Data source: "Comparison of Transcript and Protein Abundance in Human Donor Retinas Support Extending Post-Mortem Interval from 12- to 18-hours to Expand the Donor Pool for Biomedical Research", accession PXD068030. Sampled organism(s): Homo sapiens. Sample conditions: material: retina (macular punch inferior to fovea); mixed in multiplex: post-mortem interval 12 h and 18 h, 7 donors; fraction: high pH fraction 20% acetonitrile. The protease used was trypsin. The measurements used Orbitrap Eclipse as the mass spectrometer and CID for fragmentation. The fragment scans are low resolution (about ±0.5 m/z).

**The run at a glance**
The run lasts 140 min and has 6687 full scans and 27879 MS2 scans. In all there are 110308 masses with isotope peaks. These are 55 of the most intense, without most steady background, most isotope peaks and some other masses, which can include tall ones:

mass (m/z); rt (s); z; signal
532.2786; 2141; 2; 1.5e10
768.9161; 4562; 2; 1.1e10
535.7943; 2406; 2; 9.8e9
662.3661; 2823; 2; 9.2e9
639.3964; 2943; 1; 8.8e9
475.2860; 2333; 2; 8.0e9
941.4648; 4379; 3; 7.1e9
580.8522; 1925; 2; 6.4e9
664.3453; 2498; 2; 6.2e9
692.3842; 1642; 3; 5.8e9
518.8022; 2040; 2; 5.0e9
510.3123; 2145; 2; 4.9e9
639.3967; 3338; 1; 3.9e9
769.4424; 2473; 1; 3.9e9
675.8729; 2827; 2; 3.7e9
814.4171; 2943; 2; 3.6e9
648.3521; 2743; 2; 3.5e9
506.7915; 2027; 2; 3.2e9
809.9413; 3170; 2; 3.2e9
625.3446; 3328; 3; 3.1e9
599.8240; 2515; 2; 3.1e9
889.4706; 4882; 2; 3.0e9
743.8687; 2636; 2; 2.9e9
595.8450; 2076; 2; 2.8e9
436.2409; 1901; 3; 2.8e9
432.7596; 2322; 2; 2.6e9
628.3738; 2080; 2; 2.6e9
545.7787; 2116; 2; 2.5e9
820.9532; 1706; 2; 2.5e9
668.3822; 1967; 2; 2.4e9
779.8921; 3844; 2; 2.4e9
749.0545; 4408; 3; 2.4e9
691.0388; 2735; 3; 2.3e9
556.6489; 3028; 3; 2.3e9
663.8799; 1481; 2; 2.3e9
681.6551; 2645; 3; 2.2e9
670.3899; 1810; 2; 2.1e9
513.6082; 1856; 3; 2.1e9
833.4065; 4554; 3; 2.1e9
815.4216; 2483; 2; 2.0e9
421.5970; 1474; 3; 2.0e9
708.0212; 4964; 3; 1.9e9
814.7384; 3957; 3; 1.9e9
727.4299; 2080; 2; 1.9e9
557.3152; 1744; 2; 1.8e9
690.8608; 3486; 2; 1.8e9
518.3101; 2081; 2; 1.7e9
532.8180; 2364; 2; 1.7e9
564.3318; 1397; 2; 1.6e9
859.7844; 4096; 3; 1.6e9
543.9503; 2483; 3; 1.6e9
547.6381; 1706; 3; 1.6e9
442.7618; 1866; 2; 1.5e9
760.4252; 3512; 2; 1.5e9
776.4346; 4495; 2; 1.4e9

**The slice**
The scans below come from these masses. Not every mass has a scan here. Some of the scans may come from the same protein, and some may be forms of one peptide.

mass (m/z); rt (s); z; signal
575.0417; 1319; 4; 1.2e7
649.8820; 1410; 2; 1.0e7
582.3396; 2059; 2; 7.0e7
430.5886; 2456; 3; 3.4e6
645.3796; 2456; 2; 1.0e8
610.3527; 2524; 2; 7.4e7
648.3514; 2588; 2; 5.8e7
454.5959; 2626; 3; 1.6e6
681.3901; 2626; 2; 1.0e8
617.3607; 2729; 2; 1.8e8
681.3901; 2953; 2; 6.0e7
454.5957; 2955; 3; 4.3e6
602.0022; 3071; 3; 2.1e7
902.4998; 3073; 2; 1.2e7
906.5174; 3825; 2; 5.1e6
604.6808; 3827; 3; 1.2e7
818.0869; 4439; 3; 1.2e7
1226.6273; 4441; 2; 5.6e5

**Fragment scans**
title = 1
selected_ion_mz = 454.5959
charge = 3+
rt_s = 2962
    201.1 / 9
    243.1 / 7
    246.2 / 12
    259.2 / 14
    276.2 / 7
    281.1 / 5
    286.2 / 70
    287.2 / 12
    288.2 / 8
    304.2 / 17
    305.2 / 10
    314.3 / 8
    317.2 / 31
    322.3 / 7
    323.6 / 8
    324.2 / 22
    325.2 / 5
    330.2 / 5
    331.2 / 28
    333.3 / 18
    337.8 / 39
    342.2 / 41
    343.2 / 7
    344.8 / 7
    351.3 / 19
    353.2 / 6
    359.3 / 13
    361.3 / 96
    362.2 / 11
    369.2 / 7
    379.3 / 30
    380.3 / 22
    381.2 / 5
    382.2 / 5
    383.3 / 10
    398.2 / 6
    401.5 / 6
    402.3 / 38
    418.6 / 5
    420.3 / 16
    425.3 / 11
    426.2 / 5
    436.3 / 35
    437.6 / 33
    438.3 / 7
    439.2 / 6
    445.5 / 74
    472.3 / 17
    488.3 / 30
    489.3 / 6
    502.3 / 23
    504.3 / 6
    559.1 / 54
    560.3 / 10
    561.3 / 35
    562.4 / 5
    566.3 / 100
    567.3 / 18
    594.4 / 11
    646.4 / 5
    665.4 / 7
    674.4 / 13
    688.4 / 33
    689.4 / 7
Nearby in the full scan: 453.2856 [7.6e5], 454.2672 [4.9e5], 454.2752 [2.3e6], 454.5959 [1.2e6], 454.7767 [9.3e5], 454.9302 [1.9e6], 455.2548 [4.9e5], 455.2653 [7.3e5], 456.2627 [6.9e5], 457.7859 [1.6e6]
Annotated peaks: 246.2 y2 | 359.3 y3 | 488.3 y4 | 688.4 y6 | 344.8 y6^2 | 401.5 y7^2 | 504.3 b2 | 561.3 b3 | 674.4 b4 | 402.3 b5^2 | 437.6 b6^2 | 502.3 b7^2 | 594.4 b9^2 | 559.1 b8^2 or y5 | 489.3 y4+i | 562.4 b3+i | 689.4 y6+i
Top hit: (+304.21)-AQGLEAELAR
Assignment confidence: high
Alternative assignments: none close
Protein: Rootletin (CROCC, Q5TZA2)

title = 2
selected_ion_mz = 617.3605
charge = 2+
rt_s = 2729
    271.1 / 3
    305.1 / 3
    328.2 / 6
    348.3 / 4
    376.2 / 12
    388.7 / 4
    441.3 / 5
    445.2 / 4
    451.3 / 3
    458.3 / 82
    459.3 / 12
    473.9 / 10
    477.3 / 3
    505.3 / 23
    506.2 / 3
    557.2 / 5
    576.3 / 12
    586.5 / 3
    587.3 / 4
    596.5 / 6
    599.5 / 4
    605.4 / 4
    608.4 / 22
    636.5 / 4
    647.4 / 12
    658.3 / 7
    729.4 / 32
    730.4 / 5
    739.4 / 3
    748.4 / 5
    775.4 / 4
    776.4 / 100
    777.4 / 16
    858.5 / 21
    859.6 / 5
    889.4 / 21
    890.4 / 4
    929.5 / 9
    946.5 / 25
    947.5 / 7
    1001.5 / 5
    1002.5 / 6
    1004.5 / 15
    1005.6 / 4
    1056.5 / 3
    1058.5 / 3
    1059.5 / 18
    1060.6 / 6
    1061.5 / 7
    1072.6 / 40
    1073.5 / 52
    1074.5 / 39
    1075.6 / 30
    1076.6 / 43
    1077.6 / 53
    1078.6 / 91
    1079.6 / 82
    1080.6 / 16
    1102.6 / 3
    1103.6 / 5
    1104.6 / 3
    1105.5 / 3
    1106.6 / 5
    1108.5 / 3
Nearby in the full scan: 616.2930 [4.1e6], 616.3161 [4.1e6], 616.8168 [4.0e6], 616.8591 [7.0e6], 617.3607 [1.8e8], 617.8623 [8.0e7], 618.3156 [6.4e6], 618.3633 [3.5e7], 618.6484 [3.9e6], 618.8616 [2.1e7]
Annotated peaks: 458.3 y4 | 587.3 y5 | 658.3 y6 | 729.4 y7 | 858.5 y8 | 376.2 b1 | 505.3 b2 | 576.3 b3 | 647.4 b4 | 776.4 b5 | 889.4 b6 | 946.5 b7 | 1059.5 b8 | 271.1 y2-17 | 328.2 y3-17 | 441.3 y4-17 | 348.3 a1 | 477.3 a2 | 748.4 a5 | 608.4 prec-18^2 | 459.3 y4+i | 506.2 b2+i | 730.4 y7+i | 777.4 b5+i | 859.6 y8+i | 890.4 b6+i | 947.5 b7+i | 1060.6 b8+i
Top hit: (+304.21)-AEAAELGLR
Assignment confidence: high
Alternative assignments: none close
Protein: Rootletin (CROCC, Q5TZA2)

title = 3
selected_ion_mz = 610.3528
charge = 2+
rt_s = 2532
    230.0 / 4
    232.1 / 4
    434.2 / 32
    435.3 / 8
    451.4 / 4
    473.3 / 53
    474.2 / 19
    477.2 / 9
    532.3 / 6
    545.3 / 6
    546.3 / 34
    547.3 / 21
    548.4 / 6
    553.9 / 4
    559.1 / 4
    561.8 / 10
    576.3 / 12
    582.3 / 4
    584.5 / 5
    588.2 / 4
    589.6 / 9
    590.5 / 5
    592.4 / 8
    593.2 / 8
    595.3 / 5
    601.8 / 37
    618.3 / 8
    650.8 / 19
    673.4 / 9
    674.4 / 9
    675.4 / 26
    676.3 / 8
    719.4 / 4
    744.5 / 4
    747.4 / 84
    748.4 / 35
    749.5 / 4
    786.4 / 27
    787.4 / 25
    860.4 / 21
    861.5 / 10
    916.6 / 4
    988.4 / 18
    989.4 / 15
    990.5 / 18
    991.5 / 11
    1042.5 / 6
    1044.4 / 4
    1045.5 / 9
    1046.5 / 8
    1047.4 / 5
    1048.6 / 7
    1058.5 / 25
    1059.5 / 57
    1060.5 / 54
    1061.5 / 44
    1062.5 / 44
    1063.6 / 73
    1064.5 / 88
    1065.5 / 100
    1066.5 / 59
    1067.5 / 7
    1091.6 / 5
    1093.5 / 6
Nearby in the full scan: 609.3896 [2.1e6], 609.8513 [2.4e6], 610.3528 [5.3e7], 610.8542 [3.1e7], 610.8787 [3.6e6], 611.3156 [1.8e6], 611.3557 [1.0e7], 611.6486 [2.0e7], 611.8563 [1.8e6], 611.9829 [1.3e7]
Annotated peaks: 232.1 y2 | 473.3 y4 | 673.4 y6 | 786.4 y7 | 434.2 b1 | 547.3 b2 | 618.3 b3 | 747.4 b4 | 860.4 b5 | 988.4 b6 | 1045.5 b7 | 719.4 a4 | 601.8 prec-18^2 | 435.3 b1+i | 474.2 y4+i | 548.4 b2+i | 748.4 b4+i | 861.5 b5+i | 1046.5 b7+i
Top hit: (+304.21)-ELAELQGR
Assignment confidence: high
Alternative assignments: none close
Protein: Rootletin (CROCC, Q5TZA2)

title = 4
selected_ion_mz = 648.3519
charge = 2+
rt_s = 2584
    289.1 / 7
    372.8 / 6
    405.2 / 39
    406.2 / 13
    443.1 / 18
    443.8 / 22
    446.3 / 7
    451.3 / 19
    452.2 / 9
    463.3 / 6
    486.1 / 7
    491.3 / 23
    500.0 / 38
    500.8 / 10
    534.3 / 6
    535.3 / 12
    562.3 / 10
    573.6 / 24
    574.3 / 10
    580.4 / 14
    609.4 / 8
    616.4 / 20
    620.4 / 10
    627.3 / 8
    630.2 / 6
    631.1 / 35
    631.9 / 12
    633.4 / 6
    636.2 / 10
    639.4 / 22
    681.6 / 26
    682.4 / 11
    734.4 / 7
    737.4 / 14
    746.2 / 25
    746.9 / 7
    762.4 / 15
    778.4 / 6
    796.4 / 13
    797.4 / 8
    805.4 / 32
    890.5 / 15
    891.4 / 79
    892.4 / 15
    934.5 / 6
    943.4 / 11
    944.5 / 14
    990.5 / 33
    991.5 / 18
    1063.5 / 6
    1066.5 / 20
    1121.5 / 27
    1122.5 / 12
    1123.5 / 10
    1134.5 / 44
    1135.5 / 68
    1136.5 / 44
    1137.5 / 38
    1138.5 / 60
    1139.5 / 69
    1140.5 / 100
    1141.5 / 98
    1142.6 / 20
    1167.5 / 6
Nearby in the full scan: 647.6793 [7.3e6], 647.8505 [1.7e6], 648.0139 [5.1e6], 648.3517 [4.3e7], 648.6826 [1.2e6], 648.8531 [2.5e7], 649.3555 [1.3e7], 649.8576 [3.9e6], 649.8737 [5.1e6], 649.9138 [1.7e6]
Annotated peaks: 405.2 y3 | 805.4 y7 | 934.5 y8 | 491.3 b2 | 562.3 b3 | 762.4 b5 | 891.4 b6 | 990.5 b7 | 1121.5 b8 | 289.1 y2-17 | 463.3 a2 | 639.4 prec-18^2 | 406.2 y3+i | 892.4 b6+i | 991.5 b7+i | 1122.5 b8+i
Top hit: (+304.21)-GEASLEVMR
Assignment confidence: high
Alternative assignments: none close
Protein: Rootletin (CROCC, Q5TZA2)

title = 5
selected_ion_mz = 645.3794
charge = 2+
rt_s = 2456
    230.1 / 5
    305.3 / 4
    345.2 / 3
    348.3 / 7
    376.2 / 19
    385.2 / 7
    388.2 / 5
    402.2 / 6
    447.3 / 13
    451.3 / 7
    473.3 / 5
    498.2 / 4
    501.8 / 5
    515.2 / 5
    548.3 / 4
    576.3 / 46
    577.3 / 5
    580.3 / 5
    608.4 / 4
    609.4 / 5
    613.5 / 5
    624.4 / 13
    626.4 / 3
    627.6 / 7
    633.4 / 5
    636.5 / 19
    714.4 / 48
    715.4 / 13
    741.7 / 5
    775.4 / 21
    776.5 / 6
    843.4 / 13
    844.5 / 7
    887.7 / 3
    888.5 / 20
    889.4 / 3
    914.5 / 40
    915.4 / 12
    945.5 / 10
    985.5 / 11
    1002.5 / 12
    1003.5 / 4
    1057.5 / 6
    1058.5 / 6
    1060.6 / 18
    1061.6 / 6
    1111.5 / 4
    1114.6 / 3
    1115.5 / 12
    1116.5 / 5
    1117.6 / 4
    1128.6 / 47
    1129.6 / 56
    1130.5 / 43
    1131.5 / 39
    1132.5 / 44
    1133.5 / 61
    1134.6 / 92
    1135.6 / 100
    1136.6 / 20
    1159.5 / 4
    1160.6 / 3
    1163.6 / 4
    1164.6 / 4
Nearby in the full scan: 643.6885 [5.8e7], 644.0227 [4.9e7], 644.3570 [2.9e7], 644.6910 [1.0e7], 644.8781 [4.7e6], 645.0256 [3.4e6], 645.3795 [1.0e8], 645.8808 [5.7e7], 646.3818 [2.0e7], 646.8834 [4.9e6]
Annotated peaks: 345.2 y3 | 402.2 y4 | 515.2 y5 | 714.4 y7 | 843.4 y8 | 914.5 y9 | 376.2 b1 | 447.3 b2 | 576.3 b3 | 775.4 b5 | 888.5 b6 | 945.5 b7 | 1002.5 b8 | 1115.5 b9 | 385.2 y4-17 | 498.2 y5-17 | 626.4 y6-17 | 985.5 b8-17 | 348.3 a1 | 548.3 a3 | 636.5 prec-18^2 | 577.3 b3+i | 715.4 y7+i | 776.5 b5+i | 844.5 y8+i | 889.4 b6+i | 915.4 y9+i | 1003.5 b8+i | 1116.5 b9+i
Top hit: (+304.21)-AAEAQLGGLR
Assignment confidence: high
Alternative assignments: none close
Protein: Rootletin (CROCC, Q5TZA2)

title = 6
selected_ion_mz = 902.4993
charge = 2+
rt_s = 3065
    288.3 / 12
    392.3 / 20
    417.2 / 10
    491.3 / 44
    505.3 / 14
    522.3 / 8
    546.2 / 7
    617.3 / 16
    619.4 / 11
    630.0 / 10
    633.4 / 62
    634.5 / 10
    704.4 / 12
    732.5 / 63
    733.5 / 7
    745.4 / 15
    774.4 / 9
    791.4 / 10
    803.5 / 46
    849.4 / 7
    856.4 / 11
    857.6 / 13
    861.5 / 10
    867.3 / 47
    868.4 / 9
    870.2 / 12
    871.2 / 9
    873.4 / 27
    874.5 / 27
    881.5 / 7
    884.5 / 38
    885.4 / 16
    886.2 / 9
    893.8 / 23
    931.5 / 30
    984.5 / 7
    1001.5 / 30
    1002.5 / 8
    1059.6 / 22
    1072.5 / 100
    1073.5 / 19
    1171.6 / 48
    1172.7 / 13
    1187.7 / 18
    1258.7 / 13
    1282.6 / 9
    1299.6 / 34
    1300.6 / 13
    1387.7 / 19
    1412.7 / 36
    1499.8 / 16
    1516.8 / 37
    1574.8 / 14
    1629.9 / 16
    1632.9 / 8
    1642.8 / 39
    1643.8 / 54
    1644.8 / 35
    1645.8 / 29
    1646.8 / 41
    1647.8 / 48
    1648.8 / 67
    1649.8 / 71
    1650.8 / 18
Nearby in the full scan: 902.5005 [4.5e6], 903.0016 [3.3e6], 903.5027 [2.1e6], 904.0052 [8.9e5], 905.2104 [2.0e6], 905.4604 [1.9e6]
Annotated peaks: 288.3 y2 | 417.2 y3 | 546.2 y4 | 617.3 y5 | 745.4 y6 | 873.4 y7 | 1001.5 y8 | 1072.5 y9 | 1171.6 y10 | 1299.6 y11 | 1412.7 y12 | 392.3 b1 | 505.3 b2 | 633.4 b3 | 732.5 b4 | 803.5 b5 | 931.5 b6 | 1059.6 b7 | 1187.7 b8 | 1258.7 b9 | 1387.7 b10 | 1516.8 b11 | 1629.9 b12 | 856.4 y7-17 | 984.5 y8-17 | 1282.6 y11-17 | 1499.8 b11-17 | 704.4 a4 | 893.8 prec-18^2 | 634.5 b3+i | 733.5 b4+i | 1002.5 y8+i | 1073.5 y9+i | 1172.7 y10+i | 1300.6 y11+i
Top hit: (+304.21)-SLQVAQQQAEELR
Assignment confidence: high
Alternative assignments: none close
Protein: Rootletin (CROCC, Q5TZA2)

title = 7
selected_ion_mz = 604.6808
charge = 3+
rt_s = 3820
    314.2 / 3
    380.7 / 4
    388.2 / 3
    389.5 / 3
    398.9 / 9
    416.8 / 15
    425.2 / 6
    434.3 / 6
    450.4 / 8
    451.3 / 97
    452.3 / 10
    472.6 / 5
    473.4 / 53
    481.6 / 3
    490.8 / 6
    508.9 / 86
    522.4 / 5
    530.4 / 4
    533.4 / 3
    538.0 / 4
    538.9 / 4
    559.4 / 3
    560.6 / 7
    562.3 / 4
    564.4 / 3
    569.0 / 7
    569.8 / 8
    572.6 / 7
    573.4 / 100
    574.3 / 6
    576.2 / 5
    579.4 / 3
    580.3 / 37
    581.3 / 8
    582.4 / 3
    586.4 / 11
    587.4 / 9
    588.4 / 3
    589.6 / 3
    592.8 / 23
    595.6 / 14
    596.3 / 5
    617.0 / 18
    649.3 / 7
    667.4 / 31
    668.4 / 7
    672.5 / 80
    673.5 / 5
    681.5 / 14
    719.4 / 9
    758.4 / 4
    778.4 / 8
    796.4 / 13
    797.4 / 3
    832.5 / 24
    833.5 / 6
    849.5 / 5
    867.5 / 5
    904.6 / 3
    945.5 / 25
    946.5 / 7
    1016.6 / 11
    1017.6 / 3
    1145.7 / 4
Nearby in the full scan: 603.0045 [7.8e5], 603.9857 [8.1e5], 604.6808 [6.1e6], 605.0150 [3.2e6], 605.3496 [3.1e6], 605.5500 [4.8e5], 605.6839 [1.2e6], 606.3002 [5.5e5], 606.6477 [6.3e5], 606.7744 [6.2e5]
Annotated peaks: 451.3 y1 | 580.3 y2 | 667.4 y3 | 796.4 y4 | 398.9 y4^2 | 867.5 y5 | 490.8 y6^2 | 719.4 b4 | 832.5 b5 | 416.8 b5^2 | 945.5 b6 | 473.4 b6^2 | 1016.6 b7 | 508.9 b7^2 | 1145.7 b8 | 573.4 b8^2 | 617.0 b9^2 | 681.5 b10^2 | 562.3 y2-18 | 649.3 y3-18 | 778.4 y4-18 | 849.5 y5-18 | 672.5 b10-18^2 | 452.3 y1+i | 581.3 y2+i | 668.4 y3+i | 797.4 y4+i | 833.5 b5+i | 946.5 b6+i | 1017.6 b7+i
Top hit: (+304.21)-DEGLLLAESEK(+304.21)
Assignment confidence: high
Alternative assignments: none close
Protein: Rootletin (CROCC, Q5TZA2)

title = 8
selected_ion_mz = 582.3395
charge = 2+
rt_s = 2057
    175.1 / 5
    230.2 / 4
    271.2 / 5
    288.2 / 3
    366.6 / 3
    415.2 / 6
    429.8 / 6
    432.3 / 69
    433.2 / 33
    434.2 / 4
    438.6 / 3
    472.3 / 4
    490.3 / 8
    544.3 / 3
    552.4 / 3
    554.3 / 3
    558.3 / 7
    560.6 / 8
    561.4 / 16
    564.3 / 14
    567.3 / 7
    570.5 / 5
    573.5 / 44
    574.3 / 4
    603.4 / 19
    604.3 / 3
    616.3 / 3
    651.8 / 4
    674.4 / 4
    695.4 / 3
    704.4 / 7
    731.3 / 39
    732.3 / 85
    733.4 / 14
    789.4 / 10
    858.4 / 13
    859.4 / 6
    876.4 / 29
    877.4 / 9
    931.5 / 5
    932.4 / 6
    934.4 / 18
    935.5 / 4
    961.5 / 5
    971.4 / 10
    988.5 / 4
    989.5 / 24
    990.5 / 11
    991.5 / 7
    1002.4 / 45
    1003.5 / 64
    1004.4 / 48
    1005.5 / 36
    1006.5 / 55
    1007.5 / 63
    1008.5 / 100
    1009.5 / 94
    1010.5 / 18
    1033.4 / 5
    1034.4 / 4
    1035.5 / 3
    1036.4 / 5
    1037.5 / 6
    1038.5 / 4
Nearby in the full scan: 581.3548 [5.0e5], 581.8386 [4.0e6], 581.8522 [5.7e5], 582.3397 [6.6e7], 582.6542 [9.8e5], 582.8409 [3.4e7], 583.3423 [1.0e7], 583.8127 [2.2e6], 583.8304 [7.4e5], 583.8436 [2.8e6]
Annotated peaks: 175.1 y1 | 288.2 y2 | 432.3 y4 | 561.4 y5 | 674.4 y6 | 731.3 y7 | 490.3 b2 | 603.4 b3 | 732.3 b4 | 789.4 b5 | 876.4 b6 | 989.5 b7 | 271.2 y2-17 | 415.2 y4-17 | 472.3 b2-18 | 858.4 b6-18 | 971.4 b7-18 | 704.4 a4 | 961.5 a7 | 573.5 prec-18^2 | 604.3 b3+i | 733.4 b4+i | 877.4 b6+i | 990.5 b7+i
Top hit: (+304.21)-QGLEGSLR
Assignment confidence: high
Alternative assignments: none close
Protein: Rootletin (CROCC, Q5TZA2)

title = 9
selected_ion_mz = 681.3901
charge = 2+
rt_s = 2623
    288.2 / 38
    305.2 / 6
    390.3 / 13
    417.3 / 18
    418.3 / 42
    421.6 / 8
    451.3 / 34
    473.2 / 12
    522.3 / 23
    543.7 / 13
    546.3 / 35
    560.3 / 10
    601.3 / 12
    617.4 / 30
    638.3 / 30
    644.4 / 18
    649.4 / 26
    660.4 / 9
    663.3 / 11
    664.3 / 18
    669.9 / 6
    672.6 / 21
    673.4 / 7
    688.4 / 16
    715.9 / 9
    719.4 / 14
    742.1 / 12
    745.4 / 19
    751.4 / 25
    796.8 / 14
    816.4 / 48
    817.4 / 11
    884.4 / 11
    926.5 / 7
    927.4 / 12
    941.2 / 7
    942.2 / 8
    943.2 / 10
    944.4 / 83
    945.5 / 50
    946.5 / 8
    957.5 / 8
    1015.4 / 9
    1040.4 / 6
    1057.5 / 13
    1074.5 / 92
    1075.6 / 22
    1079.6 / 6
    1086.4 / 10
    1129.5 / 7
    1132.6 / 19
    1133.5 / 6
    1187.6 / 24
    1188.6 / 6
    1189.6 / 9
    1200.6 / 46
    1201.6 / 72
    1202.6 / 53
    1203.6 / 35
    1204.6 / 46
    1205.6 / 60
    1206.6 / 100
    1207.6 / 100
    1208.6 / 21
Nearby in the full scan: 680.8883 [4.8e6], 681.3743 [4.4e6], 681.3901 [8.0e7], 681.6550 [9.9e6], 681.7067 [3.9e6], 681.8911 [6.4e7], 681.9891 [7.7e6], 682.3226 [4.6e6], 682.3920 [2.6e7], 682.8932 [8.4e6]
Annotated peaks: 288.2 y2 | 417.3 y3 | 745.4 y6 | 816.4 y7 | 944.4 y8 | 418.3 b1 | 617.4 b3 | 688.4 b4 | 1074.5 b7 | 1187.6 b8 | 926.5 y8-18 | 1057.5 b7-17 | 390.3 a1 | 660.4 a4 | 546.3 y4 or b2 | 927.4 b6-18 or y8-17 | 672.6 prec-18^2 | 817.4 y7+i | 1075.6 b7+i | 1188.6 b8+i
Top hit: (+304.21)-LQAAQEELR
Assignment confidence: high
Alternative assignments: none close
Protein: Rootletin (CROCC, Q5TZA2) (or a close relative)

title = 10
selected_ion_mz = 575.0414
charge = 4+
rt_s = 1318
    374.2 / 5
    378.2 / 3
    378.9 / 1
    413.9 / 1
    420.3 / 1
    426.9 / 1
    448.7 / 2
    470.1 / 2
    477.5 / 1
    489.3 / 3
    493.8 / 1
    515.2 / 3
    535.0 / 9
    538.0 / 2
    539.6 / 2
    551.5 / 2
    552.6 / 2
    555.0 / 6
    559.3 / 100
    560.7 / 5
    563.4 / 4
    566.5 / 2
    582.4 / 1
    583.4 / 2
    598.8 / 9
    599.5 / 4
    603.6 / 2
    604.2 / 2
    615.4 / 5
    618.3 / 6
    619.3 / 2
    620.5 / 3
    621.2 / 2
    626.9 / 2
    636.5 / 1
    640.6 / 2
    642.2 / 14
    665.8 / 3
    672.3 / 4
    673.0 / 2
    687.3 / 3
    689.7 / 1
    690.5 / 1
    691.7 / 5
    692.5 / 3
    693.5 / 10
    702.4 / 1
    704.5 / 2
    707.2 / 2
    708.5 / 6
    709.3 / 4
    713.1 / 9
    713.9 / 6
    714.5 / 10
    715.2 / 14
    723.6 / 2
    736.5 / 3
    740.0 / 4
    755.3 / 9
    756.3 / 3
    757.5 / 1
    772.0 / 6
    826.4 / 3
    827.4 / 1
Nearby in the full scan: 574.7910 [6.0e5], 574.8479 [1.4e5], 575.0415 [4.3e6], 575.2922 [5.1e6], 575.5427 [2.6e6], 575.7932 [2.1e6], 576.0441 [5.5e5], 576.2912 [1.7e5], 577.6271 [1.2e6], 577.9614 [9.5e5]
Annotated peaks: 374.2 y3 | 489.3 y4 | 618.3 y5 | 755.3 y6 | 826.4 y7 | 615.4 y11^2 | 535.0 b4^2 | 598.8 b6^2 | 642.2 b12^3 | 714.5 y13-18^2 | 619.3 y5+i | 756.3 y6+i | 827.4 y7+i
Top hit: (+304.21)-DK(+304.21)TDGAM(+15.99)QAHEDAQR
Assignment confidence: high
Alternative assignments: none close
Protein: Rootletin (CROCC, Q5TZA2)

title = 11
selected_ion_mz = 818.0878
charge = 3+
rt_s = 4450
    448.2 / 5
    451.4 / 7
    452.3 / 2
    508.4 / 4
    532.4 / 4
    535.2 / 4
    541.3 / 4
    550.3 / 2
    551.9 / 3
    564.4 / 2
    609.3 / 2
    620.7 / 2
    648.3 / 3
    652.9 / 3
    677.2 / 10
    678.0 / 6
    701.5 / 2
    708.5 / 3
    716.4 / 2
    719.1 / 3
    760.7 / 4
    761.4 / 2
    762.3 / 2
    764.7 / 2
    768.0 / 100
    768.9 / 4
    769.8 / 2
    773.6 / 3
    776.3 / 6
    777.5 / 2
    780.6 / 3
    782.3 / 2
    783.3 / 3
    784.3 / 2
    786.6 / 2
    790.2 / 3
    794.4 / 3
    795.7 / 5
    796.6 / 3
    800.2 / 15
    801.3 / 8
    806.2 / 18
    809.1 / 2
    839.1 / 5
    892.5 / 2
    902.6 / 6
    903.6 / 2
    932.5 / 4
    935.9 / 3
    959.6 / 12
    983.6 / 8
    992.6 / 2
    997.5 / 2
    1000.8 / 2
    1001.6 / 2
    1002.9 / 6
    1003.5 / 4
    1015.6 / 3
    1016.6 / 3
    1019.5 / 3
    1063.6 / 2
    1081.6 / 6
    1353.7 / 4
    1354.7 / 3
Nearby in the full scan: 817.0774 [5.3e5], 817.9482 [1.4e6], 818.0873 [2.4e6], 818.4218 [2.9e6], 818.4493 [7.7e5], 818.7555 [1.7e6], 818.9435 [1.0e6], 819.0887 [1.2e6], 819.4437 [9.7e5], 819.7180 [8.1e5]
Annotated peaks: 448.2 y4 | 535.2 y5 | 648.3 y6 | 776.3 y7 | 932.5 y9 | 1019.5 y10 | 902.6 b6 | 1015.6 b7 | 652.9 b10^2 | 839.1 b14^2 | 959.6 b16^2 | 777.5 y7+i | 903.6 b6+i | 1016.6 b7+i
Top hit: (+304.21)-DLAQAVLSDSESGVQLSGSER
Assignment confidence: fairly high
Alternative assignments: none close
Protein: Rootletin (CROCC, Q5TZA2)

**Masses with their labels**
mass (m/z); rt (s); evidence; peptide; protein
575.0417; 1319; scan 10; (+304.21)-DK(+304.21)TDGAM(+15.99)QAHEDAQR; CROCC
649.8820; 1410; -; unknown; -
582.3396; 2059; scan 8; (+304.21)-QGLEGSLR; CROCC
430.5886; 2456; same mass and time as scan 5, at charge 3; (+304.21)-AAEAQLGGLR; CROCC
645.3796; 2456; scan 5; (+304.21)-AAEAQLGGLR; CROCC
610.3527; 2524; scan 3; (+304.21)-ELAELQGR; CROCC
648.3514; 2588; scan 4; (+304.21)-GEASLEVMR; CROCC
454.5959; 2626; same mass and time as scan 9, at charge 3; (+304.21)-LQAAQEELR; CROCC (or a close relative)
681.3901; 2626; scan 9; (+304.21)-LQAAQEELR; CROCC (or a close relative)
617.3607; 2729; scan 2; (+304.21)-AEAAELGLR; CROCC
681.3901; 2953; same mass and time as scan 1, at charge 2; (+304.21)-AQGLEAELAR; CROCC
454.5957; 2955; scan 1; (+304.21)-AQGLEAELAR; CROCC
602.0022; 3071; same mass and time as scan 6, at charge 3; (+304.21)-SLQVAQQQAEELR; CROCC
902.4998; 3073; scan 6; (+304.21)-SLQVAQQQAEELR; CROCC
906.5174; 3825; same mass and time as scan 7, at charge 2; (+304.21)-DEGLLLAESEK(+304.21); CROCC
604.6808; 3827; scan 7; (+304.21)-DEGLLLAESEK(+304.21); CROCC
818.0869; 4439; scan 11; (+304.21)-DLAQAVLSDSESGVQLSGSER; CROCC
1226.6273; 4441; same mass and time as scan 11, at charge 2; (+304.21)-DLAQAVLSDSESGVQLSGSER; CROCC

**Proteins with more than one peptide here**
- Scans 1, 2, 3, 4, 5, 6, 7, 8, 9, 10 and 11: 11 peptides of Rootletin (CROCC, Q5TZA2). These scans cover residues 455-475, 575-589, 611-623, 629-637, 802-809, 1050-1060, 1302-1309, 1334-1342, 1396-1404, 1412-1421 and 1428-1437 of its 2017 residues. 1 of the peptides could also come from a close relative.